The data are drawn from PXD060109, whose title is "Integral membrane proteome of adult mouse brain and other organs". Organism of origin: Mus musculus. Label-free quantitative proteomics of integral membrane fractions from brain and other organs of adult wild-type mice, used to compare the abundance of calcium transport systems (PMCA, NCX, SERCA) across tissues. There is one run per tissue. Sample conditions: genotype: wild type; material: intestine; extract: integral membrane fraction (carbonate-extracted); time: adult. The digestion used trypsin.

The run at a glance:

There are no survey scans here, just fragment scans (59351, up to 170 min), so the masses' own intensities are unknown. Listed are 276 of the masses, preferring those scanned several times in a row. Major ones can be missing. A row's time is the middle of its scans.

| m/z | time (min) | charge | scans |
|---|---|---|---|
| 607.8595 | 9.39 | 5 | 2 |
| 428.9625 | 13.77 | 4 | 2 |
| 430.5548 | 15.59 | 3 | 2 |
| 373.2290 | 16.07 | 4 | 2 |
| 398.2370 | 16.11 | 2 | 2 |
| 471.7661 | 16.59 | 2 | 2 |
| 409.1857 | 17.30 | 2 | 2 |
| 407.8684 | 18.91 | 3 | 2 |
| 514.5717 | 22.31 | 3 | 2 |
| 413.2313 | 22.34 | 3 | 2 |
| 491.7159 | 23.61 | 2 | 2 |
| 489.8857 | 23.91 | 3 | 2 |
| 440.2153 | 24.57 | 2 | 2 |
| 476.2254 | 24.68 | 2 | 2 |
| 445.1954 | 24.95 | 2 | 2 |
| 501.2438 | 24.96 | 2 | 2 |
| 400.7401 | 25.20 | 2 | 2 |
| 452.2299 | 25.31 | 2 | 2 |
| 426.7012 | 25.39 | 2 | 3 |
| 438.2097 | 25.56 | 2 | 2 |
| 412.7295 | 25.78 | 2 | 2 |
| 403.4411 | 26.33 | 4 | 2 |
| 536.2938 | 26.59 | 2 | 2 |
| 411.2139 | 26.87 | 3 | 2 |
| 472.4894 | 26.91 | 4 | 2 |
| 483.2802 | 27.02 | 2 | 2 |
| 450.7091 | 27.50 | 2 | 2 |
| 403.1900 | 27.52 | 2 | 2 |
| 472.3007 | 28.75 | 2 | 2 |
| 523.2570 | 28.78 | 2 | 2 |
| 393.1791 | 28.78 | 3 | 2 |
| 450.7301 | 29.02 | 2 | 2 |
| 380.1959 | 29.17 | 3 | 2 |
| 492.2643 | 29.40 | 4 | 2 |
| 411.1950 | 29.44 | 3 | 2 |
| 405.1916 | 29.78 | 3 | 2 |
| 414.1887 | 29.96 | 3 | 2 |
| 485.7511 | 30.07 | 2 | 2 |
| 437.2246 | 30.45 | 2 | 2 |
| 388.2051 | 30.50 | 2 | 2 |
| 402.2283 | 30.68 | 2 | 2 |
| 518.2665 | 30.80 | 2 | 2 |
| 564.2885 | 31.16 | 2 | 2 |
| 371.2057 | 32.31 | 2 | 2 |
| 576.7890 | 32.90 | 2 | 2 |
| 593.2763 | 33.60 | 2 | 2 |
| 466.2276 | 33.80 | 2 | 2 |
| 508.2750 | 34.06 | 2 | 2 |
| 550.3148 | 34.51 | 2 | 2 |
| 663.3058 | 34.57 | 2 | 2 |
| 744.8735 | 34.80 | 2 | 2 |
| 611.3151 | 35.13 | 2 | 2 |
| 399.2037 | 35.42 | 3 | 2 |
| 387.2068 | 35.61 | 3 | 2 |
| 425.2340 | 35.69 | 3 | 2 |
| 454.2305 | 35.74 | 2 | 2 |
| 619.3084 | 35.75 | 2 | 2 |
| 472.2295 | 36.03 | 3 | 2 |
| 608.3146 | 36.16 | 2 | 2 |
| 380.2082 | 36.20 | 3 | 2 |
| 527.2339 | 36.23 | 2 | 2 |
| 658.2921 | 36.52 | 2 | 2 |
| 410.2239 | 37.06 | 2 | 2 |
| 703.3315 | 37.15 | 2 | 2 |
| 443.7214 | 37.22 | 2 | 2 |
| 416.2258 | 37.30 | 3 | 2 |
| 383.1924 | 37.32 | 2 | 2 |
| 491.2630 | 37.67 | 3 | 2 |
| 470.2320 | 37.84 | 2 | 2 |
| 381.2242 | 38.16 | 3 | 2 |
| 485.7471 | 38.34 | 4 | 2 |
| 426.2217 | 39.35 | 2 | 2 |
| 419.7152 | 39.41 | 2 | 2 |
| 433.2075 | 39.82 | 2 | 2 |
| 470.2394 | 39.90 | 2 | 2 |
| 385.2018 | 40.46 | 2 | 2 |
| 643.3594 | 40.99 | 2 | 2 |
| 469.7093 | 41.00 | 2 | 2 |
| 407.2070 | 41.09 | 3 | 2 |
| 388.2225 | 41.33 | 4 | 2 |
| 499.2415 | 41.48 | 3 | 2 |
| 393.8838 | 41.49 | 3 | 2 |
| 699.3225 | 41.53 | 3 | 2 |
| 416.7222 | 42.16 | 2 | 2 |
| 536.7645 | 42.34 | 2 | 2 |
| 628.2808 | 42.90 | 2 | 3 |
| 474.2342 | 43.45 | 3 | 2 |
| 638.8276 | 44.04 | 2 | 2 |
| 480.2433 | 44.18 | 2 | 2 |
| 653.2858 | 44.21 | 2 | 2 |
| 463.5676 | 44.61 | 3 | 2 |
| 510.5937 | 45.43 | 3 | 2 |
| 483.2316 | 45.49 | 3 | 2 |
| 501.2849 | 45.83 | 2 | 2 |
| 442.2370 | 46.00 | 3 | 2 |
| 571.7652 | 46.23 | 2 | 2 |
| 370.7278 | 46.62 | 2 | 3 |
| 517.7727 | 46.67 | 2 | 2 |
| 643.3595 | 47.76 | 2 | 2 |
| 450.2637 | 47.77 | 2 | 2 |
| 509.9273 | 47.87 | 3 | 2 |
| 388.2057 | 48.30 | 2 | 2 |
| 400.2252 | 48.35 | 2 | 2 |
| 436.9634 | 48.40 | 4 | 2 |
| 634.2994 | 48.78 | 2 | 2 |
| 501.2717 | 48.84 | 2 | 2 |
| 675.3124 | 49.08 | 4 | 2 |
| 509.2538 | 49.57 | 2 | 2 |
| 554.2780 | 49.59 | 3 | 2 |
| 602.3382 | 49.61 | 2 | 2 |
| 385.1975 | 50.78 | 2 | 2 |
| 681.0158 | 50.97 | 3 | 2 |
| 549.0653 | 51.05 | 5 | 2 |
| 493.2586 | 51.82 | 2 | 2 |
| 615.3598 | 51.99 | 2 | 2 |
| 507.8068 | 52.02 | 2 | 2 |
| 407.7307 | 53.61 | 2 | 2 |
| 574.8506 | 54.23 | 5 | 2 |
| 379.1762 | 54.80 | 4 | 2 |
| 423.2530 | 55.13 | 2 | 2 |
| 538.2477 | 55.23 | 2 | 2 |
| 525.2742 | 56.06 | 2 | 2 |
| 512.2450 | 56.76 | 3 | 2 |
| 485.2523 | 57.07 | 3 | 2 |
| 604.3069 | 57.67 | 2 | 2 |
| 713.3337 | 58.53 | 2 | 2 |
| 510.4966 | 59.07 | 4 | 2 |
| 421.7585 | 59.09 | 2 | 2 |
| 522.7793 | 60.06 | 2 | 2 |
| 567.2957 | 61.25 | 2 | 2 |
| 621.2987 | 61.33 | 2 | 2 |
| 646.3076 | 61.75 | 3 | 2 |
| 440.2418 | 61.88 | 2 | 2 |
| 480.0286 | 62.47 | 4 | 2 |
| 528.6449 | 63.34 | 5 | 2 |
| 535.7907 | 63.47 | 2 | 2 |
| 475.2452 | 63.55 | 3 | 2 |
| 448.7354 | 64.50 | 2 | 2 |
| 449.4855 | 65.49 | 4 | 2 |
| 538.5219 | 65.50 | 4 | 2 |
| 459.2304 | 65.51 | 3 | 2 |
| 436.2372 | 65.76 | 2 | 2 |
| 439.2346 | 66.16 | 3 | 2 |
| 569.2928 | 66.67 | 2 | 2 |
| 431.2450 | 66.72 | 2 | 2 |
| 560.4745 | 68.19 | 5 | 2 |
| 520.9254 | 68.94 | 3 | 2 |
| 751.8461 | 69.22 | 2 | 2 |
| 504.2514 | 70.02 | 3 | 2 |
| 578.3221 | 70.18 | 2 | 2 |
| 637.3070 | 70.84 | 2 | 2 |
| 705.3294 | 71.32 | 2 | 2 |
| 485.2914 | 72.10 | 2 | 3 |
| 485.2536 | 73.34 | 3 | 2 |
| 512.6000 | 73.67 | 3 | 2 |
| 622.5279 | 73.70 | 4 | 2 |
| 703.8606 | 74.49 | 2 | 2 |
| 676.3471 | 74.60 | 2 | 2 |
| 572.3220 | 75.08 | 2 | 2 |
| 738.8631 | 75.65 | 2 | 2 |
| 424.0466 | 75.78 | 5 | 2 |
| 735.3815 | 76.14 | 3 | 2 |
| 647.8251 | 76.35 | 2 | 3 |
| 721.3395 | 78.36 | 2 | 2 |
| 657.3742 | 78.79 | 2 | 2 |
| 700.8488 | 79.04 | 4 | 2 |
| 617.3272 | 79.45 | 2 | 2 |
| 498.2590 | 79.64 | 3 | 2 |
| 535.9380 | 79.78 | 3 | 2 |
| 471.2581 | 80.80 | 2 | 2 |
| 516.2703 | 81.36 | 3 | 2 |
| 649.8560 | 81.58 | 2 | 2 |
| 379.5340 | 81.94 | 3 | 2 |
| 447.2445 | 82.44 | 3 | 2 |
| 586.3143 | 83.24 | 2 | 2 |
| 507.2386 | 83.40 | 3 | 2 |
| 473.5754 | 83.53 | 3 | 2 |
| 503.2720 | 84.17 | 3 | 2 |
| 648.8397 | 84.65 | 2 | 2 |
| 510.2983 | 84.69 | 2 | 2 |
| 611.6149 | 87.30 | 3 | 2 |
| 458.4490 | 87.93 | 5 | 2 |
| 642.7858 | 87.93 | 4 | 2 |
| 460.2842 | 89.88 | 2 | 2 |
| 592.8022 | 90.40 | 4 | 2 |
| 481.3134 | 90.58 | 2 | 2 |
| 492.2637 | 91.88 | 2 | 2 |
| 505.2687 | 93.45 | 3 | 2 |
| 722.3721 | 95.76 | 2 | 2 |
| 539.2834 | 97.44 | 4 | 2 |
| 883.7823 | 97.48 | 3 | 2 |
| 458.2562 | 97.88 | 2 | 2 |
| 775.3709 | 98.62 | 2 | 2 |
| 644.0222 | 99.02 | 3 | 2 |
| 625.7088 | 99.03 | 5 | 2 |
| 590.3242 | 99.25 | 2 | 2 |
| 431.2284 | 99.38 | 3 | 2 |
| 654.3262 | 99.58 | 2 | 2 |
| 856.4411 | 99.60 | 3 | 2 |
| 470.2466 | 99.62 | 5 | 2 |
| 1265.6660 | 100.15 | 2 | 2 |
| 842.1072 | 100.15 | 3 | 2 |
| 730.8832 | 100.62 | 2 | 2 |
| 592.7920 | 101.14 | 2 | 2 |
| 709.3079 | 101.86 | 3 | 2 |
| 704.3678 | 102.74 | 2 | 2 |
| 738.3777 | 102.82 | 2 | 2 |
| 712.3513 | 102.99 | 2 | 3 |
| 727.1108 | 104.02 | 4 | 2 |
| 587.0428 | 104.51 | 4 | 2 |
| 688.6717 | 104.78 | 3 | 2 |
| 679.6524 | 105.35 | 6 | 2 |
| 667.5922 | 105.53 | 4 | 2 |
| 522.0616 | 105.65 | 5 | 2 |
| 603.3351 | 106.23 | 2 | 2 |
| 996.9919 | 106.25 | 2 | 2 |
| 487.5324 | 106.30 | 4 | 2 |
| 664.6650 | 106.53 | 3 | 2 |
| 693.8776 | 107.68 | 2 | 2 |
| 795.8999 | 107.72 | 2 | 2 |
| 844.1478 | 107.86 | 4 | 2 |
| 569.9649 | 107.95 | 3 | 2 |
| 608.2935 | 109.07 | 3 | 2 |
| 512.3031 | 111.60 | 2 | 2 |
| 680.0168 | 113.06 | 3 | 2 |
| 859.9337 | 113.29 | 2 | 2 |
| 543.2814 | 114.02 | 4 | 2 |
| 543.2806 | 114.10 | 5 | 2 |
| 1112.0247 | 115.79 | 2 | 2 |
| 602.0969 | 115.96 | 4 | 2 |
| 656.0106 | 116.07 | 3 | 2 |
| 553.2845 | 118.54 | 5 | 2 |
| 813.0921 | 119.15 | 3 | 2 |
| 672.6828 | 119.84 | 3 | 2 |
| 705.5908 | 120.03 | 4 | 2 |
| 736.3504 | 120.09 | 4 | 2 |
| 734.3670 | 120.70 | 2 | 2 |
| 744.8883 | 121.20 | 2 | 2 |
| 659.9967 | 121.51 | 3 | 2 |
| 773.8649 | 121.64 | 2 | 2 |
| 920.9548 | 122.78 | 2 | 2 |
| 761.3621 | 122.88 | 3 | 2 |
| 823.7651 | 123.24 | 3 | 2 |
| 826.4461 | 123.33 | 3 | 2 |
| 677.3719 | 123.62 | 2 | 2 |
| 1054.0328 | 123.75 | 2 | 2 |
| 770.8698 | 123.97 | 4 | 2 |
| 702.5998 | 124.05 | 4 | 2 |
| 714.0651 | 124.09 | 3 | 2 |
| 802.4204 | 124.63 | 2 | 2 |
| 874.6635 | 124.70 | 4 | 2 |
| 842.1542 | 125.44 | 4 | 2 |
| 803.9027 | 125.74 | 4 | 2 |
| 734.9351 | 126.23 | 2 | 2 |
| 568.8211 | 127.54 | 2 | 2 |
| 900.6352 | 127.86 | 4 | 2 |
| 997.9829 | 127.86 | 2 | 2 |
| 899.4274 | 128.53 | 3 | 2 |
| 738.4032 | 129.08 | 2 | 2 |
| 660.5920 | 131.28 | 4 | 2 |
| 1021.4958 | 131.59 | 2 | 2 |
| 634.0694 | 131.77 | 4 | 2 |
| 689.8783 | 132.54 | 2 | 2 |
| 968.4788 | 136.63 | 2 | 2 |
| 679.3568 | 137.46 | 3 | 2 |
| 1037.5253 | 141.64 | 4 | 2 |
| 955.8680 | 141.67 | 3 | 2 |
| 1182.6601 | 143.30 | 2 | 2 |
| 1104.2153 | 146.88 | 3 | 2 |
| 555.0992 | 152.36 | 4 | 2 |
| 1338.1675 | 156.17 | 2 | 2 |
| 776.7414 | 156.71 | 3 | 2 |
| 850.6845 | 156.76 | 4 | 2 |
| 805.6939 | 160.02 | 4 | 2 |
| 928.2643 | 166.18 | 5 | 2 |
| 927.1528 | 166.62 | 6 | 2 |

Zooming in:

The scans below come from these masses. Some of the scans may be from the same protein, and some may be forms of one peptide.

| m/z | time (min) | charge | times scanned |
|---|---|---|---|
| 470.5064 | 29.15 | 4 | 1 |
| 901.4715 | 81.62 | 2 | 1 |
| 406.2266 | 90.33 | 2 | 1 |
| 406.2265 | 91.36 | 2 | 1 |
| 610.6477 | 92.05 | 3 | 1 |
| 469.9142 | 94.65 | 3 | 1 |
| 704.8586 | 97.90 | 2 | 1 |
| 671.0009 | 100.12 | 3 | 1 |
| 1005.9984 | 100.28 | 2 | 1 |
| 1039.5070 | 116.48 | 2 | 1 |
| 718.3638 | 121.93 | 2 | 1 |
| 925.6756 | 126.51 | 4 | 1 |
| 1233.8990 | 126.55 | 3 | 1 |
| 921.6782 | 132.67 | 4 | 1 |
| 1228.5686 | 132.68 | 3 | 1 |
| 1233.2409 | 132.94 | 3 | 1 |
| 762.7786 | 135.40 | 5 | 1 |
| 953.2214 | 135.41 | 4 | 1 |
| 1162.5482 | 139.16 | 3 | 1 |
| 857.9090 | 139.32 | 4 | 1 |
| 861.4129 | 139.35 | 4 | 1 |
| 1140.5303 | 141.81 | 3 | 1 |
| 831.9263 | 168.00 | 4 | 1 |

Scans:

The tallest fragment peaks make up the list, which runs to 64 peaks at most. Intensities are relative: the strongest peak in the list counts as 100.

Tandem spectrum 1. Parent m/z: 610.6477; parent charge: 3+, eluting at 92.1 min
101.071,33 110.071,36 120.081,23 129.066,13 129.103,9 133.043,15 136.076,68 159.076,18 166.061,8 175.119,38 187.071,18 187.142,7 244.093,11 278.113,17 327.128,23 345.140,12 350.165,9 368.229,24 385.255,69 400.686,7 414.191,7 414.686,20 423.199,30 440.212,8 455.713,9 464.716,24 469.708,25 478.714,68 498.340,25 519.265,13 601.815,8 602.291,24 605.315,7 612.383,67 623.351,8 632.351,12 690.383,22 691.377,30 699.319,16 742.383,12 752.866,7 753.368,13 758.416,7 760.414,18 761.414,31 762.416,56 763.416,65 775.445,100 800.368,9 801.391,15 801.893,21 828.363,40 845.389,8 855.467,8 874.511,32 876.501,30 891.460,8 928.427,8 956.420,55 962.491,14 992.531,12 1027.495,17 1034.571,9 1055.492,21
Call: (+27.99)-HTRFEEQVYNIPIR (confidence 75%); alternatively HT(+27.99)RFEEQVYNIPIR (confidence 10%)
The site of the modification is ambiguous.
Fragment assignments, taking the likeliest candidate: y1 175.119, y3 385.255, y4 498.340, y5 612.383, y6 775.445, y7 874.511, b1 166.061, b5 699.319, b5++ 350.165, b6 828.363, b6++ 414.686, b7 956.420, b7++ 478.714, b8 1055.492, y3-NH3 368.229, y6-NH3 758.416, b7-H2O++ 469.708, a6 800.368, a7 928.427, a8 1027.495, internal YN 278.113, Imm-Q 101.071, Imm-H 110.071, Imm-F 120.081, Imm-Y 136.076

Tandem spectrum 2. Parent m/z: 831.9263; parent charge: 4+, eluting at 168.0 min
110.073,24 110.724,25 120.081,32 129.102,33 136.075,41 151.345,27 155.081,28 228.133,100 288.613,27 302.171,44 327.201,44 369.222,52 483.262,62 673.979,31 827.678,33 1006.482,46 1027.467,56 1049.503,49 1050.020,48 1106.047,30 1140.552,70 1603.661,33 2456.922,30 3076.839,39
Call: VQVVATEVGGSSLSSTADFHLVLTDVNDNPPR (confidence 90%)
Fragment assignments: y3 369.222, y4 483.262, y9 1027.467, y10 1140.552, y19++ 1049.503, y20++ 1106.047, b2 228.133, b3 327.201, Imm-H 110.073, Imm-F 120.081

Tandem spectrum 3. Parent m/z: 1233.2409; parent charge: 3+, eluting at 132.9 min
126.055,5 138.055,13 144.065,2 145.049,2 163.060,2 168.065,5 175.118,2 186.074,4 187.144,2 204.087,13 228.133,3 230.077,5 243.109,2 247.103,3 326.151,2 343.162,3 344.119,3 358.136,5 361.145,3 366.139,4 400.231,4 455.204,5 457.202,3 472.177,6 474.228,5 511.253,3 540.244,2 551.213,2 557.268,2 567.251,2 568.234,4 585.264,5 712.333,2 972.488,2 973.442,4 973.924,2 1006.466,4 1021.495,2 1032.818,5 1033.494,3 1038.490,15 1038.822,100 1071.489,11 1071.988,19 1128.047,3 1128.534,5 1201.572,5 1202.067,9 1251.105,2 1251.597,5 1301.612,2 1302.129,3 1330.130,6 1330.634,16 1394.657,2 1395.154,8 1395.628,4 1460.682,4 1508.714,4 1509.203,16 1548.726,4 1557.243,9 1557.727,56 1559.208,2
Call: INDGGQPPMEGTVFLPVTFC(+57.02)QC(+57.02)VEGSC(+57.02)FR(+14.02)PAGR (confidence 80%)
Fragment assignments: y1 175.118, y4 400.231, y9 1021.495, y9++ 511.253, y16++ 973.442, y18++ 1071.489, y19++ 1128.047, y20++ 1201.572, y21++ 1251.105, y22++ 1301.612, y23++ 1330.130, y24++ 1394.657, y26++ 1508.714, y27++ 1557.243, b2 228.133, b3 343.162, b5 457.202, b6 585.264, y8-NH3++ 474.228, y27-NH3++ 1548.726, b6-H2O 567.251, b6-NH3 568.234, a6 557.268, y18++ isotope 1071.988, y20++ isotope 1202.067, y21++ isotope 1251.597, y23++ isotope 1330.634, y24++ isotope 1395.154

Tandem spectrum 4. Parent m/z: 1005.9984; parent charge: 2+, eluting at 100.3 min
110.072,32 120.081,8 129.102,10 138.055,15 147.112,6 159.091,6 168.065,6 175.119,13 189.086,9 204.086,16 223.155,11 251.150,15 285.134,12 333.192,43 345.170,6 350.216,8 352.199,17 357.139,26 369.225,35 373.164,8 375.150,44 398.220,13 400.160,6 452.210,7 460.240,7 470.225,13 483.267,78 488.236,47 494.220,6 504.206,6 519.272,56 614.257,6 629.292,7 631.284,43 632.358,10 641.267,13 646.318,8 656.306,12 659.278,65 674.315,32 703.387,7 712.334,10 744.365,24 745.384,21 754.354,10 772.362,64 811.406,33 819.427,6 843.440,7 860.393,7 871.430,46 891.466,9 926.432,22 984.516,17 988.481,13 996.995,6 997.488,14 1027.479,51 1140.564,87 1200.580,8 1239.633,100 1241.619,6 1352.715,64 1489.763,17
Relative to scan 2, this peptide measures about 1313.69 Da lighter. Recurring here: that scan's y3, y4, y9 and y10.
Call: STADFHLVLTDVNDNPPR (confidence 99%)
Fragment assignments: y1 175.119, y3 369.225, y4 483.267, y6 712.334, y7 811.406, y8 926.432, y9 1027.479, y10 1140.564, y11 1239.633, y12 1352.715, y13 1489.763, y13++ 745.384, b2 189.086, b4 375.150, b6 659.278, b7 772.362, b8 871.430, b9 984.516, b11 1200.580, y3-NH3 352.199, b4-H2O 357.139, b5-H2O 504.206, b6-H2O 641.267, b7-H2O 754.354, a6 631.284, a7 744.365, a8 843.440, precursor-H2O++ 996.995, precursor-NH3++ 997.488, internal HL-CO 223.155, internal HL 251.150, internal FH 285.134, internal HLV 350.216, internal FHL 398.220, internal DFH 400.160, Imm-H 110.072, Imm-F 120.081

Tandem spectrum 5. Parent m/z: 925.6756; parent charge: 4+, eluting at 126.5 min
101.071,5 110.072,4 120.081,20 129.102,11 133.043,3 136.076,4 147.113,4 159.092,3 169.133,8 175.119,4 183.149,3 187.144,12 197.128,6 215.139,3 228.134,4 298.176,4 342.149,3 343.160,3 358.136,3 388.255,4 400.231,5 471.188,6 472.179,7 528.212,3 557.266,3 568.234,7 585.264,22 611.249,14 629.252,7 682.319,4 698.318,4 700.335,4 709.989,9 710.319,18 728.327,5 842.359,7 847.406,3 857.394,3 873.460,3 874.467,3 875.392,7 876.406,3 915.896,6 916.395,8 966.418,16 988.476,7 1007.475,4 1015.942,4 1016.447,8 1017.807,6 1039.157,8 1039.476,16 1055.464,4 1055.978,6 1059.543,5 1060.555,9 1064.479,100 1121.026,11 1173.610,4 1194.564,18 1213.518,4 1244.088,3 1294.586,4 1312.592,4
Call: INDGGQPPM(+15.99)EGTVFLPVTFC(+57.02)QC(+57.02)VEGSC(+57.02)FRPAGR (confidence 99%)
Fragment assignments: y1 175.119, y4 400.231, y9 1007.475, y12++ 698.318, y14++ 842.359, y15++ 915.896, y16++ 966.418, y17++ 1015.942, y18++ 1064.479, y18+++ 709.989, y19++ 1121.026, y20++ 1194.564, y21++ 1244.088, y27+++ 1039.157, b2 228.134, b3 343.160, b6 585.264, b7 682.319, b12 1213.518, b13 1312.592, y18-NH3++ 1055.978, b6-NH3 568.234, b13-H2O 1294.586, a6 557.266, internal PV-CO 169.133, internal PV 197.128, internal PVT 298.176, internal PPM(+15.99) 342.149, internal DGGQ 358.136, internal PPM(+15.99)E 471.188, internal PPM(+15.99)EG 528.212, Imm-Q 101.071, Imm-F 120.081, Imm-C(cam) 133.043, y18+++ isotope 710.319, y15++ isotope 916.395, y17++ isotope 1016.447

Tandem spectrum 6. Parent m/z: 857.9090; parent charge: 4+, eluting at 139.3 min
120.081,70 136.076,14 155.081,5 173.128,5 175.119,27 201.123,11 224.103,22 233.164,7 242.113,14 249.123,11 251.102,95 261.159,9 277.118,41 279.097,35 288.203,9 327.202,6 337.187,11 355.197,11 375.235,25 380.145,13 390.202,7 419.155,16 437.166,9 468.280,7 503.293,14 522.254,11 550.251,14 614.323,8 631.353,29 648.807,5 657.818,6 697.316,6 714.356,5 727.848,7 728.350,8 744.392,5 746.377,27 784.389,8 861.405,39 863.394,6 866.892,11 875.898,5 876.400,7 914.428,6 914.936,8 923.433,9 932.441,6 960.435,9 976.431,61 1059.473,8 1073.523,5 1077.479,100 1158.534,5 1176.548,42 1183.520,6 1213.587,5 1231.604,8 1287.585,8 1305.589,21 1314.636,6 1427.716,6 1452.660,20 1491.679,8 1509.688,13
Call: DYTGLFFC(+57.02)HPLSAPGSLIFEVTDDDQQSLR (confidence 99%)
Fragment assignments: y1 175.119, y2 288.203, y3 375.235, y4 503.293, y5 631.353, y6 746.377, y7 861.405, y8 976.431, y9 1077.479, y10 1176.548, y11 1305.589, y12 1452.660, b2 279.097, b3 380.145, b4 437.166, b5 550.251, b6 697.316, b13 1509.688, b16++ 875.898, b17++ 932.441, y5-NH3 614.323, y9-H2O 1059.473, y10-H2O 1158.534, y11-H2O 1287.585, b4-H2O 419.155, b13-H2O 1491.679, b16-H2O++ 866.892, b17-H2O++ 923.433, a2 251.102, a5 522.254, internal PG 155.081, internal LS-CO 173.128, internal LS 201.123, internal PGS-H2O 224.103, internal LF-CO 233.164, internal PGS 242.113, internal FE-CO 249.123, internal LF 261.159, internal FE 277.118, internal PGSL 355.197, internal IFE 390.202, internal PGSLI 468.280, Imm-F 120.081, Imm-Y 136.076, b16++ isotope 876.400

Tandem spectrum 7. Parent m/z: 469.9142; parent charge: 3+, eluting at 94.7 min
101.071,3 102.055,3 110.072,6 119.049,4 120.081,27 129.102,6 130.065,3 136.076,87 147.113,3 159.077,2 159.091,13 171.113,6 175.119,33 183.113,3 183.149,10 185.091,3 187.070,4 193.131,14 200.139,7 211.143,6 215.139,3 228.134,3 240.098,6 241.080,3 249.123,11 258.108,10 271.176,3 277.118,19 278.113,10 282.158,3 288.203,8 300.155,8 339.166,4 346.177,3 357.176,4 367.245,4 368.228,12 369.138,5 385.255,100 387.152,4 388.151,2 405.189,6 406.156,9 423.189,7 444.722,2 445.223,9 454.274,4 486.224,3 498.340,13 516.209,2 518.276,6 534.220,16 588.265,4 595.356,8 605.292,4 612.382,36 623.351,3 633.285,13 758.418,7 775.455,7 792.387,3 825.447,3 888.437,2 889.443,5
Call: FEEQVYNIPIR (confidence 99%)
Fragment assignments: y1 175.119, y2 288.203, y3 385.255, y3++ 193.131, y4 498.340, y5 612.382, b2 277.118, b3 406.156, b4 534.220, b5 633.285, y2-NH3 271.176, y3-H2O 367.245, y3-NH3 368.228, y5-NH3 595.356, y6-NH3 758.418, b3-H2O 388.151, b4-H2O 516.209, a2 249.123, a5 605.292, internal IP-CO 183.149, internal QV-CO 200.139, internal IP 211.143, internal QV 228.134, internal EQ-H2O 240.098, internal EQ 258.108, internal YN 278.113, internal EQV-H2O 339.166, internal EQV 357.176, internal EEQ-H2O 369.138, internal EEQ 387.152, Imm-Q 101.071, Imm-E 102.055, Imm-F 120.081, Imm-Y 136.076

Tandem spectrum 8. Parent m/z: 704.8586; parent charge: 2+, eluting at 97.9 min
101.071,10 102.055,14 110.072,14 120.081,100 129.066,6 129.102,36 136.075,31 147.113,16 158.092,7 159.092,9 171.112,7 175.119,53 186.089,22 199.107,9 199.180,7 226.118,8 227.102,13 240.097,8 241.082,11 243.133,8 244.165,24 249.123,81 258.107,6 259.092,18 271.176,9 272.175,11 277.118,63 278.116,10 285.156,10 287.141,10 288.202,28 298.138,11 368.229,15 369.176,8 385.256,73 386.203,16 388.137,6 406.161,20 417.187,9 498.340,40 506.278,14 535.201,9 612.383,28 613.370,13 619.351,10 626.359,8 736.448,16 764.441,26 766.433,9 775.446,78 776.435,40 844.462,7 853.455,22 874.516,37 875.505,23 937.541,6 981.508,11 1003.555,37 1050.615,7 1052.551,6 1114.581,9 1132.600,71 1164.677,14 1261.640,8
Against scan 7, this peptide measures about 0.98 Da heavier. Recurring here: that scan's b2, b3, y1, y2, y3, y4 and y5. Shifted by that mass: scan 7's b4 to 535.201.
Call: FEEQ(+0.98)VYNIPIR (confidence 98%)
Fragment assignments: y1 175.119, y2 288.202, y3 385.256, y4 498.340, y5 612.383, y6 775.446, y7 874.516, y8 1003.555, y9 1132.600, y10 1261.640, b2 277.118, b3 406.161, b4 535.201, y1-NH3 158.092, y2-NH3 271.176, y3-NH3 368.229, y9-H2O 1114.581, a2 249.123, internal EE-H2O 241.082, internal EE 259.092, internal YN 278.116, internal EEQ(+0.98) 388.137, Imm-E 102.055, Imm-F 120.081, Imm-Y 136.075

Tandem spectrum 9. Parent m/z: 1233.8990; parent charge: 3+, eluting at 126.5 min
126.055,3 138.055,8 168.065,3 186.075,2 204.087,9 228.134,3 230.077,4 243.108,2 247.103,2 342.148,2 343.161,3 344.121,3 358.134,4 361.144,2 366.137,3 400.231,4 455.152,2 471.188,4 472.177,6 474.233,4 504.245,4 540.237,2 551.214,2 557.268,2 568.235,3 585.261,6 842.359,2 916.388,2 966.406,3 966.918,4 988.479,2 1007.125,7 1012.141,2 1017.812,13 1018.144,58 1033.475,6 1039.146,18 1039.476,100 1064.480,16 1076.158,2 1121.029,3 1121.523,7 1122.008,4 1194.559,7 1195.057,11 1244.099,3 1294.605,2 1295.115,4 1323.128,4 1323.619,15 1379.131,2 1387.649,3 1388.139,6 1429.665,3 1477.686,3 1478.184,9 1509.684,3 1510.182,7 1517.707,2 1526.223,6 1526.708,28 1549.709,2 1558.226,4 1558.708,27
Same neutral mass as scan 5, in a different charge state and at about the same time. Recurring here: scan 5's b6, y4, y14++, y16++, y18++, y19++, y20++ and y21++.
Call: INDGGQPPM(+15.99)EGTVFLPVTFC(+57.02)QC(+57.02)VEGSC(+57.02)FRPAGR (confidence 90%)
Fragment assignments: y4 400.231, y9++ 504.245, y14++ 842.359, y16++ 966.406, y18++ 1064.480, y19++ 1121.029, y20++ 1194.559, y21++ 1244.099, y22++ 1294.605, y23++ 1323.128, y24++ 1387.649, y26++ 1509.684, y27++ 1558.226, b2 228.134, b3 343.161, b6 585.261, y24-NH3++ 1379.131, y26-CH4SO++ 1477.686, y27-CH4SO++ 1526.223, y27-NH3++ 1549.709, b6-NH3 568.235, a6 557.268, y19++ isotope 1121.523, y20++ isotope 1195.057, y22++ isotope 1295.115, y24++ isotope 1388.139, y26-CH4SO++ isotope 1478.184, y26++ isotope 1510.182

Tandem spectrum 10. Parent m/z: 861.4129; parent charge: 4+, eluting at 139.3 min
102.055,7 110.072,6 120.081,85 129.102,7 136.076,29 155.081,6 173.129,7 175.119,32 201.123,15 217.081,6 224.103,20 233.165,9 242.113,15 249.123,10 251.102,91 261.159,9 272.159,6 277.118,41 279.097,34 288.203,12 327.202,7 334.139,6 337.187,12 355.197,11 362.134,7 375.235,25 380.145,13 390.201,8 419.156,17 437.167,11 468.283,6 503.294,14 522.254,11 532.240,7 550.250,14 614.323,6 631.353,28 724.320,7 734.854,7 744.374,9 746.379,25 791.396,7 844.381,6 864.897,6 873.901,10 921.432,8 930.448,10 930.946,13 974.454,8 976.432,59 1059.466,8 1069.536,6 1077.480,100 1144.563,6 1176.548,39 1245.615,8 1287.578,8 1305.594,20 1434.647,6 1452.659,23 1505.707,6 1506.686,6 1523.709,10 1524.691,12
Relative to scan 6, this peptide measures about 14.02 Da heavier. The peaks in common include scan 6's y3, y4, y5, y6, y8, y9, y10 and y11. Moved by the same mass: that scan's b13 to 1523.709.
Call: DYTGLFFC(+71.04)HPLSAPGSLIFEVTDDDQQSLR (confidence 65%)
Fragment assignments: y1 175.119, y2 288.203, y3 375.235, y4 503.294, y5 631.353, y6 746.379, y8 976.432, y9 1077.480, y10 1176.548, y11 1305.594, b2 279.097, b3 380.145, b4 437.167, b5 550.250, b7 844.381, b12 1452.659, b13 1523.709, y5-NH3 614.323, y9-H2O 1059.466, y11-H2O 1287.578, b3-H2O 362.134, b4-H2O 419.156, b5-H2O 532.240, b12-H2O 1434.647, b16-H2O++ 873.901, b17-H2O++ 930.448, a2 251.102, a5 522.254, internal PG 155.081, internal LS-CO 173.129, internal LS 201.123, internal TD 217.081, internal PGS-H2O 224.103, internal LF-CO 233.165, internal PGS 242.113, internal FE-CO 249.123, internal LF 261.159, internal TGL 272.159, internal FE 277.118, internal PGSL 355.197, internal IFE 390.201, internal PGSLI 468.283, Imm-E 102.055, Imm-H 110.072, Imm-F 120.081, Imm-Y 136.076, b17-H2O++ isotope 930.946

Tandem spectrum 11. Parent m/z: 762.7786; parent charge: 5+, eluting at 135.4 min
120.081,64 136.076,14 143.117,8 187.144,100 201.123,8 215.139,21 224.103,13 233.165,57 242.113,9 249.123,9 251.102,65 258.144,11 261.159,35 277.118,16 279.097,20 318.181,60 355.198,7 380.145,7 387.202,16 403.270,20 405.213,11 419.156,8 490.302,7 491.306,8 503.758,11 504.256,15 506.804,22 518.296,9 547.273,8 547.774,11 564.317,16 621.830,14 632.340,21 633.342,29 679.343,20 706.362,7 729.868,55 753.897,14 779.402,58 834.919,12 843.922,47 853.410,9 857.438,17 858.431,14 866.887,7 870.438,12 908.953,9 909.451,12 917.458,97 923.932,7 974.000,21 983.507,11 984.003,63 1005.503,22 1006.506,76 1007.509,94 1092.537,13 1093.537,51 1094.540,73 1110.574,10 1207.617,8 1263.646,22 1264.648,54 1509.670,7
Compared with scan 6, the neutral mass is about 381.25 Da heavier. Shared peaks include scan 6's b2, b3 and b13.
Call: DYTGLFFC(+57.02)HPLSAPGSLIFEVTDDDQQSLRRPK (confidence 90%)
Fragment assignments: y8++ 506.804, y9++ 564.317, y10++ 621.830, y11++ 679.343, y12++ 729.868, y13++ 779.402, y14++ 843.922, y15++ 917.458, y16++ 974.000, b2 279.097, b3 380.145, b13 1509.670, y14-H2O++ 834.919, y15-NH3++ 908.953, b4-H2O 419.156, b16-H2O++ 866.887, a2 251.102, internal PGS-H2O 224.103, internal PGS 242.113, internal GSL 258.144, internal PGSL 355.198, Imm-F 120.081, Imm-Y 136.076, y15-NH3++ isotope 909.451
Probably co-isolated: LFGLSPFEPWTTK, charge 2, m/z 761.90; its peaks: b2 261.159, b3 318.181, b5 518.296, y5 632.340, y8 1005.503, y9 1092.537

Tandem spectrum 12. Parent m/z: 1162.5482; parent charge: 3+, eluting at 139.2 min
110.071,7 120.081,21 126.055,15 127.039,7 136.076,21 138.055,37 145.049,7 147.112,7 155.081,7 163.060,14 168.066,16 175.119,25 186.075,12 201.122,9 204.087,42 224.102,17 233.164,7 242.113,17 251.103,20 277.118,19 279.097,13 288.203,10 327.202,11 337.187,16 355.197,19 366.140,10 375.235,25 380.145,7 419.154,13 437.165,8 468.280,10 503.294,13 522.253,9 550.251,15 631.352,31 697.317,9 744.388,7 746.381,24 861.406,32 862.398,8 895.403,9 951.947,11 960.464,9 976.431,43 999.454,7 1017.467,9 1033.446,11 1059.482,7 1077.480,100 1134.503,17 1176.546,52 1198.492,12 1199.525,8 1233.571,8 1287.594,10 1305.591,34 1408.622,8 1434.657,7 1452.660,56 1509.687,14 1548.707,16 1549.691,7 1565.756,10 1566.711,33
Compared with scan 6, the neutral mass is about 57.02 Da heavier. Shared peaks include scan 6's y5, y6, y7, y8, y9, y10, y11 and y12. Shifted by that mass: scan 6's b13 to 1566.711.
Call: DYTGLFFC(+57.02)H(+57.02)PLSAPGSLIFEVTDDDQQSLR (confidence 75%)
Fragment assignments: y1 175.119, y2 288.203, y3 375.235, y4 503.294, y5 631.352, y6 746.381, y7 861.406, y8 976.431, y9 1077.480, y10 1176.546, y11 1305.591, y12 1452.660, y13 1565.756, y17++ 960.464, b2 279.097, b3 380.145, b4 437.165, b5 550.251, b6 697.317, b9 1198.492, b11 1408.622, b13 1566.711, y12-H2O 1434.657, b4-H2O 419.154, b13-H2O 1548.707, b16-H2O++ 895.403, b17-H2O++ 951.947, a2 251.103, a5 522.253, internal PG 155.081, internal LS 201.122, internal PGS-H2O 224.102, internal PGS 242.113, internal FE 277.118, internal PGSL 355.197, internal PGSLI 468.280, Imm-H 110.071, Imm-F 120.081, Imm-Y 136.076

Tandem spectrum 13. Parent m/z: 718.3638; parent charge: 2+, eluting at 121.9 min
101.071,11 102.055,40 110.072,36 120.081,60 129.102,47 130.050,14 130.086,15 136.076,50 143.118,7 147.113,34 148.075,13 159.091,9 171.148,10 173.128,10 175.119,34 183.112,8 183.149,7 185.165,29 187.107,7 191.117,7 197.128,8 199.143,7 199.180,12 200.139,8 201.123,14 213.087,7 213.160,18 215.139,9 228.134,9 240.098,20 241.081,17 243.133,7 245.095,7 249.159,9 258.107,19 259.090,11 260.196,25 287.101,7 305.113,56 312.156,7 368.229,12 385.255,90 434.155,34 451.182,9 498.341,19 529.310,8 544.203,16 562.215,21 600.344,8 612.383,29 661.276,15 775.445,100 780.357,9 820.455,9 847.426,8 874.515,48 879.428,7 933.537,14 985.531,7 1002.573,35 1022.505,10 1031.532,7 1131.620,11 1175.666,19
Relative to scan 7, this peptide measures about 27.99 Da heavier. Recurring here: that scan's y1, y3, y4 and y5. Shifted by that mass: that scan's b2 to 305.113, b3 to 434.155, b4 to 562.215, b5 to 661.276.
Call: (+27.99)-FEEQVYNIPIR (confidence 80%)
Fragment assignments: y1 175.119, y3 385.255, y4 498.341, y5 612.383, y6 775.445, y7 874.515, y8 1002.573, y9 1131.620, b2 305.113, b3 434.155, b4 562.215, b5 661.276, y3-NH3 368.229, b2-H2O 287.101, b4-H2O 544.203, a1 148.075, internal QV-CO 200.139, internal QV 228.134, internal EQ-H2O 240.098, internal EE-H2O 241.081, internal EQ 258.107, internal EE 259.090, Imm-Q 101.071, Imm-E 102.055, Imm-F 120.081, Imm-Y 136.076

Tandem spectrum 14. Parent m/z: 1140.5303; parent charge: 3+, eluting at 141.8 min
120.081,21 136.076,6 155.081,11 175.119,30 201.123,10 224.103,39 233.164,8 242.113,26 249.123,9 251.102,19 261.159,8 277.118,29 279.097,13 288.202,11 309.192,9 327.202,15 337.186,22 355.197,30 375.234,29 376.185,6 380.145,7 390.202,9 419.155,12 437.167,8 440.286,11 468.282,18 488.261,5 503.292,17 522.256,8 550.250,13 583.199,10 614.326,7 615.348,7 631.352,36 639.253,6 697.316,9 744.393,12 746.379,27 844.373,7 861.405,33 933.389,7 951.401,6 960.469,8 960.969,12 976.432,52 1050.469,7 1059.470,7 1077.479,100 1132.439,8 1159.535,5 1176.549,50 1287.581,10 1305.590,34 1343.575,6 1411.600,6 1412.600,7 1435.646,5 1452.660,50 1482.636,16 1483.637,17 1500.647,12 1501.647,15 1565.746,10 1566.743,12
Relative to scan 6, this peptide measures about 9.04 Da lighter. Recurring here: that scan's y5, y6, y7, y8, y9, y10, y11 and y12. Shifted by that mass: scan 6's b13 to 1500.647.
Call: DYTGLFFC(+47.98)HPLSAPGSLIFEVTDDDQQSLR (confidence 85%)
Fragment assignments: y1 175.119, y2 288.202, y3 375.234, y4 503.292, y5 631.352, y6 746.379, y7 861.405, y8 976.432, y9 1077.479, y10 1176.549, y11 1305.590, y12 1452.660, y13 1565.746, y17++ 960.469, b2 279.097, b3 380.145, b4 437.167, b5 550.250, b6 697.316, b9 1132.439, b13 1500.647, y5-NH3 614.326, y9-H2O 1059.470, y11-H2O 1287.581, b4-H2O 419.155, b12-H2O 1411.600, b13-H2O 1482.636, a2 251.102, a5 522.256, internal PG 155.081, internal LS 201.123, internal PGS-H2O 224.103, internal LF-CO 233.164, internal PGS 242.113, internal FE-CO 249.123, internal LF 261.159, internal FE 277.118, internal PGSL 355.197, internal FEV 376.185, internal IFE 390.202, internal PGSLI 468.282, internal FFC(+47.98)H 583.199, internal PGSLIF 615.348, Imm-F 120.081, Imm-Y 136.076, y17++ isotope 960.969, b12-H2O isotope 1412.600, b13-H2O isotope 1483.637, b13 isotope 1501.647, y13 isotope 1566.743

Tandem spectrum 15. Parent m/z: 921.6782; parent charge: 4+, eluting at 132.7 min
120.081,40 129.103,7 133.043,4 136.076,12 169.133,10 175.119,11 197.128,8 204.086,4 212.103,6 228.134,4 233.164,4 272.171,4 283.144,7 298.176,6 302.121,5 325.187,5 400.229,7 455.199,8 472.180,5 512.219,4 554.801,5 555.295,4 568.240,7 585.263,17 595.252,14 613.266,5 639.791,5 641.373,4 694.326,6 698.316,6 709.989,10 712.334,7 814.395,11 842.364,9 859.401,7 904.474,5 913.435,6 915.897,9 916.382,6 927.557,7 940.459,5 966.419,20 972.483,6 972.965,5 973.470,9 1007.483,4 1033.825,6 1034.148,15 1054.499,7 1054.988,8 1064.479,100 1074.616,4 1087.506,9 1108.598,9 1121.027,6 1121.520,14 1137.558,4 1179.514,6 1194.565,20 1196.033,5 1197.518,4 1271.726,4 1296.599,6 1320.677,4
Against scan 5, this peptide measures about 15.99 Da lighter. The peaks in common include scan 5's y12++, y14++, y15++, y16++, y18++, y18+++, y19++ and y20++. Shifted by that mass, divided by the ion's charge: scan 5's b12 to 1197.518, b13 to 1296.599, y27+++ to 1033.825.
Call: INDGGQPPMEGTVFLPVTFC(+57.02)QC(+57.02)VEGSC(+57.02)FRPAGR (confidence 90%)
Fragment assignments: y1 175.119, y4 400.229, y9 1007.483, y12++ 698.316, y14++ 842.364, y15++ 915.897, y16++ 966.419, y18++ 1064.479, y18+++ 709.989, y19++ 1121.027, y20++ 1194.565, y27+++ 1033.825, b2 228.134, b6 585.263, b12 1197.518, b13 1296.599, b6-NH3 568.240, b12-H2O 1179.514, internal PV-CO 169.133, internal PV 197.128, internal PVT 298.176, internal PPME 455.199, internal PPMEG 512.219, internal PPMEGT 613.266, Imm-F 120.081, Imm-C(cam) 133.043, y19++ isotope 1121.520

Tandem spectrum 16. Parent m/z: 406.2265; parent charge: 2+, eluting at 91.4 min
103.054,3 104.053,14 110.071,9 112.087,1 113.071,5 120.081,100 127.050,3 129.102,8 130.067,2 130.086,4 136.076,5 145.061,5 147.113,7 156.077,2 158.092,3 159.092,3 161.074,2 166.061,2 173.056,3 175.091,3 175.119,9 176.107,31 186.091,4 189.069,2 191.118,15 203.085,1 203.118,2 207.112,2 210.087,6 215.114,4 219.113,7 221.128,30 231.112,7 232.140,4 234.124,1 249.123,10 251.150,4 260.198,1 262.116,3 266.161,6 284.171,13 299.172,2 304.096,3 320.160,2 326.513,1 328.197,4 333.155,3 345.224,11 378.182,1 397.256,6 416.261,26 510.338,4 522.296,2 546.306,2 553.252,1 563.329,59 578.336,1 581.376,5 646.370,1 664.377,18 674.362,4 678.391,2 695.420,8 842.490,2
Call: FTFALGR (confidence 95%)
Fragment assignments: y1 175.119, y2 232.140, y3 345.224, y4 416.261, y5 563.329, y6 664.377, b2 249.123, y1-NH3 158.092, y2-NH3 215.114, y3-NH3 328.197, y5-NH3 546.306, y6-H2O 646.370, b2-H2O 231.112, b3-H2O 378.182, a2 221.128, internal FA-CO 191.118, internal FA 219.113, internal TFA 320.160, Imm-R-NH3 112.087, Imm-F 120.081
Probably co-isolated: DGMAFNALIHK, charge 3, m/z 406.21; its peaks: y1 147.113, b2 173.056, y2 284.171, b3 304.096, y3 397.256, y4 510.338, y5 581.376, y6 695.420, y7 842.490

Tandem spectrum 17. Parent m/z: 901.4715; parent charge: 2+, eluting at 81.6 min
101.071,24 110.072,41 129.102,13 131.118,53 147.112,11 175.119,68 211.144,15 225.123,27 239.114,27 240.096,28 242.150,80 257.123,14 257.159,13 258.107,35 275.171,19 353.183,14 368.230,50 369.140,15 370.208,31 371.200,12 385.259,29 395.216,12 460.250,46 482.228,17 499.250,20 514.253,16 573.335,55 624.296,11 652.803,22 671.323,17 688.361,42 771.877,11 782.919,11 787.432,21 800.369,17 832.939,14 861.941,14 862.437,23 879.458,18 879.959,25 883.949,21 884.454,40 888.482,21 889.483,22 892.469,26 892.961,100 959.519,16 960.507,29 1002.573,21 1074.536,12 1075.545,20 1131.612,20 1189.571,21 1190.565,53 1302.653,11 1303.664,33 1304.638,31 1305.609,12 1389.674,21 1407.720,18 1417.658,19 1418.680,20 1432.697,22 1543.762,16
Compared with scan 7, the neutral mass is about 394.21 Da heavier. Shared peaks include scan 7's y1 and y3. Shifted by that mass: that scan's b2 to 671.323 (b5 here), b3 to 800.369 (b6 here).
Call: HTRFEEQVYNIPIR (confidence 99%)
Fragment assignments: y1 175.119, y3 385.259, y8 1002.573, y9 1131.612, y11 1407.720, y13++ 832.939, b2 239.114, b3 395.216, b5 671.323, b6 800.369, b8++ 514.253, b9 1190.565, b10++ 652.803, y3-NH3 368.230, precursor-H2O++ 892.469, precursor-NH3++ 892.961, Imm-Q 101.071, Imm-H 110.072
Probably co-isolated: LQQELDDATVDLGQQK, charge 2, m/z 900.95; its peaks: y1 147.112, b2 242.150, y2 275.171, b3 370.208, y4 460.250, b4 499.250, y5 573.335, y6 688.361, y7 787.432, y8 888.482, y9 959.519, y10 1074.536, y11 1189.571, y12 1302.653

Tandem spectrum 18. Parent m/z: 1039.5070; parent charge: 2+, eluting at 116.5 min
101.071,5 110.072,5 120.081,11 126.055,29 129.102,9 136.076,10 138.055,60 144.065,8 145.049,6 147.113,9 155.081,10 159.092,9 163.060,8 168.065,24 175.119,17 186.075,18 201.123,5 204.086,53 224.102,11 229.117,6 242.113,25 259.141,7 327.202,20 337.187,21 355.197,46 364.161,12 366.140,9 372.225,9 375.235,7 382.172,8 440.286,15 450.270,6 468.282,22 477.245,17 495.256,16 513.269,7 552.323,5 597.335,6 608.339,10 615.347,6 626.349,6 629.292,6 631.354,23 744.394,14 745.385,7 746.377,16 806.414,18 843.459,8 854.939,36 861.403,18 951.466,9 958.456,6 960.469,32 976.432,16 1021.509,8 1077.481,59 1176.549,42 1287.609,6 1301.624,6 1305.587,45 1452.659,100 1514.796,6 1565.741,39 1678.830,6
Against scan 6, this peptide measures about 1350.61 Da lighter. The peaks in common include that scan's y5, y6, y7, y8, y9, y10, y11 and y12.
Call: SAPGSLIFEVTDDDQQSLR (confidence 99%)
Fragment assignments: y1 175.119, y3 375.235, y5 631.354, y6 746.377, y7 861.403, y8 976.432, y9 1077.481, y10 1176.549, y11 1305.587, y12 1452.659, y13 1565.741, y14 1678.830, y17++ 960.469, b6 513.269, b7 626.349, y17-H2O++ 951.466, b5-H2O 382.172, b6-H2O 495.256, b7-H2O 608.339, internal PG 155.081, internal SL 201.123, internal PGS-H2O 224.102, internal EV 229.117, internal PGS 242.113, internal PGSL 355.197, internal PGSLI 468.282, internal PGSLIF 615.347, Imm-Q 101.071, Imm-F 120.081

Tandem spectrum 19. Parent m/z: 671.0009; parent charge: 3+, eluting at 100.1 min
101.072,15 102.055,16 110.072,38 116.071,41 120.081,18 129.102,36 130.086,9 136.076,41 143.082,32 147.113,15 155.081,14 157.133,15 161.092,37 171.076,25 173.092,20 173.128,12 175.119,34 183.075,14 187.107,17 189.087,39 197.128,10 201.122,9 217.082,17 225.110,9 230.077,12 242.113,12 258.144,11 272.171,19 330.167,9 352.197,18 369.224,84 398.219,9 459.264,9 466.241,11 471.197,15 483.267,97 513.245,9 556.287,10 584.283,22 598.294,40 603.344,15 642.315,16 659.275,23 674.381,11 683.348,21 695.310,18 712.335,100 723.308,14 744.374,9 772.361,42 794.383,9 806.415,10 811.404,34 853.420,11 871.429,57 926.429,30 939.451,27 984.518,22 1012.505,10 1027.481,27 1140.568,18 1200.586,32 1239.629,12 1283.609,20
The same neutral mass as scan 4, in a different charge state and at about the same time. The peaks in common include that scan's y3, y4, y6, y7, y8, y9, y10 and y11.
Call: STADFHLVLTDVNDNPPR (confidence 99%)
Fragment assignments: y1 175.119, y2 272.171, y3 369.224, y4 483.267, y5 598.294, y6 712.335, y7 811.404, y8 926.429, y9 1027.481, y10 1140.568, y11 1239.629, b2 189.087, b6 659.275, b7 772.361, b8 871.429, b9 984.518, b11 1200.586, y3-NH3 352.197, y4-NH3 466.241, y6-NH3 695.310, y7-NH3 794.383, b2-H2O 171.076, b3-H2O 242.113, b8-H2O 853.420, a2 161.092, internal TA-H2O 155.081, internal TA 173.092, internal TD 217.082, internal ND 230.077, internal LTD 330.167, internal FHL 398.219, internal ADFH 471.197, internal DFHL 513.245, Imm-H 110.072, Imm-F 120.081

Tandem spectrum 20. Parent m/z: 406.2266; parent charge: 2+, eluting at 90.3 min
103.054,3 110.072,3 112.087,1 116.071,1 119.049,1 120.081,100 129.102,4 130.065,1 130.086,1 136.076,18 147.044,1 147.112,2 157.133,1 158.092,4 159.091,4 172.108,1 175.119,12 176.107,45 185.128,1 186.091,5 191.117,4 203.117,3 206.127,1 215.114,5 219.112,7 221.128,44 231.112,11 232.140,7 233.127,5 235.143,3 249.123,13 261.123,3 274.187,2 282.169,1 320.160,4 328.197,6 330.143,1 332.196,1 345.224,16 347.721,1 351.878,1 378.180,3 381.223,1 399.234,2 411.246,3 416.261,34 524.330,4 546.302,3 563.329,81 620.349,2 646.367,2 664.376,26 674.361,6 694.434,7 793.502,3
Same precursor as scan 16. Shared peaks include scan 16's b2, y1, y2, y3, y4, y5 and y6.
Call: FTFALGR (confidence 95%)
Fragment assignments: y1 175.119, y2 232.140, y3 345.224, y4 416.261, y5 563.329, y5++ 282.169, y6 664.376, b2 249.123, y1-NH3 158.092, y2-NH3 215.114, y3-NH3 328.197, y4-NH3 399.234, y5-NH3 546.302, y6-H2O 646.367, b2-H2O 231.112, b3-H2O 378.180, a2 221.128, internal AL-CO 157.133, internal AL 185.128, internal FA-CO 191.117, internal FA 219.112, internal TFA 320.160, internal FAL 332.196, Imm-R-NH3 112.087, Imm-F 120.081

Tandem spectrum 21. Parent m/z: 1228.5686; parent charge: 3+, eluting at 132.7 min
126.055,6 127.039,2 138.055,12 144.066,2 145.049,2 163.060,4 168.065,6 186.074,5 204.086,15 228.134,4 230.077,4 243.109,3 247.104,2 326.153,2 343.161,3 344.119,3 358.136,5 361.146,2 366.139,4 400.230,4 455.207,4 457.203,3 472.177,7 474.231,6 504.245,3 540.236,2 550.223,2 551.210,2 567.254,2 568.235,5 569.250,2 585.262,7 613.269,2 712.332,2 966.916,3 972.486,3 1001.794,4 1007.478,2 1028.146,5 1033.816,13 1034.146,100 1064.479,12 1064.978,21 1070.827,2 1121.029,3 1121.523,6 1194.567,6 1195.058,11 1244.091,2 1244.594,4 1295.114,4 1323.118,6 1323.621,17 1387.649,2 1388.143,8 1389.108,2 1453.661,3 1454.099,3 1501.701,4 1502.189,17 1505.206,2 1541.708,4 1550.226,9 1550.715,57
The same neutral mass as scan 15, in a different charge state and at about the same time. The peaks in common include scan 15's b2, b6, y4, y9, y18++, y19++ and y20++.
Call: INDGGQPPMEGTVFLPVTFC(+57.02)QC(+57.02)VEGSC(+57.02)FRPAGR (confidence 90%)
Fragment assignments: y4 400.230, y9 1007.478, y9++ 504.245, y18++ 1064.479, y19++ 1121.029, y20++ 1194.567, y21++ 1244.091, y23++ 1323.118, y24++ 1387.649, y26++ 1501.701, y27++ 1550.226, b2 228.134, b3 343.161, b5 457.203, b6 585.262, y27-NH3++ 1541.708, b6-H2O 567.254, b6-NH3 568.235, y18++ isotope 1064.978, y19++ isotope 1121.523, y20++ isotope 1195.058, y21++ isotope 1244.594, y23++ isotope 1323.621

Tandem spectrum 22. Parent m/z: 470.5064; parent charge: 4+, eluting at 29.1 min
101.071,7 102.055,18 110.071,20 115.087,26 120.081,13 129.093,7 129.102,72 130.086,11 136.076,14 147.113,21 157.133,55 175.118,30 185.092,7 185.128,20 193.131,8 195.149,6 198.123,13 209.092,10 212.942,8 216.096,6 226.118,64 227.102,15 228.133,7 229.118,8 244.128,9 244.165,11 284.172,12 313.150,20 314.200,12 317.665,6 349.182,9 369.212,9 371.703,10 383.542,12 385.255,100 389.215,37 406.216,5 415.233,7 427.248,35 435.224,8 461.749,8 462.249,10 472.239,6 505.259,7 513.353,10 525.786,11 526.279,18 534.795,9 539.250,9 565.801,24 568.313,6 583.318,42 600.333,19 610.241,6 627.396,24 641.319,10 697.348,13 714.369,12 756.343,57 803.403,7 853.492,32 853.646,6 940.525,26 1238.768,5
Call: KDKVENPQSPENKPLR (confidence 99%)
Fragment assignments: y1 175.118, y3 385.255, y3++ 193.131, y4 513.353, y5 627.396, y5++ 314.200, y7 853.492, y7++ 427.248, y8 940.525, y9++ 534.795, y10++ 583.318, y10+++ 389.215, b2 244.128, b5 600.333, b6 714.369, b7++ 406.216, y8-NH3++ 462.249, y9-H2O++ 525.786, y9-NH3++ 526.279, b2-H2O 226.118, b2-NH3 227.102, b6-NH3 697.348, b6-NH3++ 349.182, internal SP 185.092, internal QS 216.096, internal VE 229.118, internal PQS 313.150, internal DKVE 472.239, Imm-Q 101.071, Imm-E 102.055

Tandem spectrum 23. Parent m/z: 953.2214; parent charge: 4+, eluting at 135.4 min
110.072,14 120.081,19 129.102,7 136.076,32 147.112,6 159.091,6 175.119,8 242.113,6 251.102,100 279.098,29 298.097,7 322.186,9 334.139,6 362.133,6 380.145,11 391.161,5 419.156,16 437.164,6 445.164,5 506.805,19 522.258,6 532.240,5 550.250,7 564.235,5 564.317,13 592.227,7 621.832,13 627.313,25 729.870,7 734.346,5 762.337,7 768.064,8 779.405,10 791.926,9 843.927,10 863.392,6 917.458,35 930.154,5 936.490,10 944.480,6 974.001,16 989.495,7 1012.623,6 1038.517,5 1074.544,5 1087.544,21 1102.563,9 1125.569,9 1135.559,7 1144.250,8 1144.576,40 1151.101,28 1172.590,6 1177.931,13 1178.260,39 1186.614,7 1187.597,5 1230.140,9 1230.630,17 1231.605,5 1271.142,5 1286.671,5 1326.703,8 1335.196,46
Same neutral mass as scan 11, in a different charge state and at about the same time. Shared peaks include scan 11's y8++, y9++, y10++, y12++, y13++, y14++, y15++ and y16++.
Call: DYTGLFFC(+57.02)HPLSAPGSLIFEVTDDDQQSLRRPK (confidence 99%)
Fragment assignments: y1 147.112, y8++ 506.805, y9++ 564.317, y10++ 621.832, y12++ 729.870, y13++ 779.405, y14++ 843.927, y15++ 917.458, y16++ 974.001, y19++ 1102.563, y20++ 1151.101, y21++ 1186.614, y22++ 1230.140, y23++ 1286.671, y24++ 1335.196, y26+++ 989.495, y27+++ 1038.517, y28+++ 1087.544, y30+++ 1144.250, y31+++ 1177.931, b2 279.098, b3 380.145, b4 437.164, b5 550.250, y1-H2O 129.102, b3-H2O 362.133, b4-H2O 419.156, b5-H2O 532.240, a2 251.102, a5 522.258, internal PGS 242.113, internal C(+57.02)H 298.097, internal FC(+57.02)H 445.164, Imm-H 110.072, Imm-F 120.081, Imm-Y 136.076, y31+++ isotope 1178.260

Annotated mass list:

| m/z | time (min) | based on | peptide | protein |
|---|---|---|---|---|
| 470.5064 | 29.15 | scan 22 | KDKVENPQSPENKPLR | Cdh17 |
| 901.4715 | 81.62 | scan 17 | HTRFEEQVYNIPIR | Cdh17 |
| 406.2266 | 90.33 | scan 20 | FTFALGR | Cdh17 |
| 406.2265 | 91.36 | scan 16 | FTFALGR | Cdh17 |
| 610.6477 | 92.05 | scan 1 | (+27.99)-HTRFEEQVYNIPIR (site uncertain) | Cdh17 |
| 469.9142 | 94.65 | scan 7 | FEEQVYNIPIR | Cdh17 |
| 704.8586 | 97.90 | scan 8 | FEEQ(+0.98)VYNIPIR | Cdh17 |
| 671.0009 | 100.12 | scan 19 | STADFHLVLTDVNDNPPR | Cdh17 |
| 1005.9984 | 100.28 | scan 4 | STADFHLVLTDVNDNPPR | Cdh17 |
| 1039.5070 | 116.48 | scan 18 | SAPGSLIFEVTDDDQQSLR | Cdh17 |
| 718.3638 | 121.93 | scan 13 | (+27.99)-FEEQVYNIPIR (uncertain) | Cdh17, if the peptide is right |
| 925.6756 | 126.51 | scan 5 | INDGGQPPM(+15.99)EGTVFLPVTFC(+57.02)QC(+57.02)VEGSC(+57.02)FRPAGR | Cdh17 |
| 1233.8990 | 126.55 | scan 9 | INDGGQPPM(+15.99)EGTVFLPVTFC(+57.02)QC(+57.02)VEGSC(+57.02)FRPAGR | Cdh17 |
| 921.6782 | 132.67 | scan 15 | INDGGQPPMEGTVFLPVTFC(+57.02)QC(+57.02)VEGSC(+57.02)FRPAGR | Cdh17 |
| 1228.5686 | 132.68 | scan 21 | INDGGQPPMEGTVFLPVTFC(+57.02)QC(+57.02)VEGSC(+57.02)FRPAGR | Cdh17 |
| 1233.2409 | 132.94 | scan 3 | INDGGQPPMEGTVFLPVTFC(+57.02)QC(+57.02)VEGSC(+57.02)FR(+14.02)PAGR (uncertain) | Cdh17, if the peptide is right |
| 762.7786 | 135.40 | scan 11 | DYTGLFFC(+57.02)HPLSAPGSLIFEVTDDDQQSLRRPK | Cdh17 |
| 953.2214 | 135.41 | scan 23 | DYTGLFFC(+57.02)HPLSAPGSLIFEVTDDDQQSLRRPK | Cdh17 |
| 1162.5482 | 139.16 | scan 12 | DYTGLFFC(+57.02)H(+57.02)PLSAPGSLIFEVTDDDQQSLR (uncertain) | Cdh17, if the peptide is right |
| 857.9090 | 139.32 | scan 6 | DYTGLFFC(+57.02)HPLSAPGSLIFEVTDDDQQSLR | Cdh17 |
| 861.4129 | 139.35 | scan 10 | DYTGLFFC(+71.04)HPLSAPGSLIFEVTDDDQQSLR (uncertain) | Cdh17, if the peptide is right |
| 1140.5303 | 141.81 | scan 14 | DYTGLFFC(+47.98)HPLSAPGSLIFEVTDDDQQSLR | Cdh17 |
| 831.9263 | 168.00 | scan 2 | VQVVATEVGGSSLSSTADFHLVLTDVNDNPPR | Cdh17 |

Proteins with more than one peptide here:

- Scans 1, 2, 4, 5, 6, 7, 8, 9, 11, 14, 15, 16, 17, 18, 19, 20, 21, 22 and 23: 10 peptides of Cadherin-17 (Cdh17, Q9R100). These scans cover residues 634-665, 669-708, 731-777 and 811-826 of its 827 residues. Scans 3, 10, 12 and 13 may belong here too.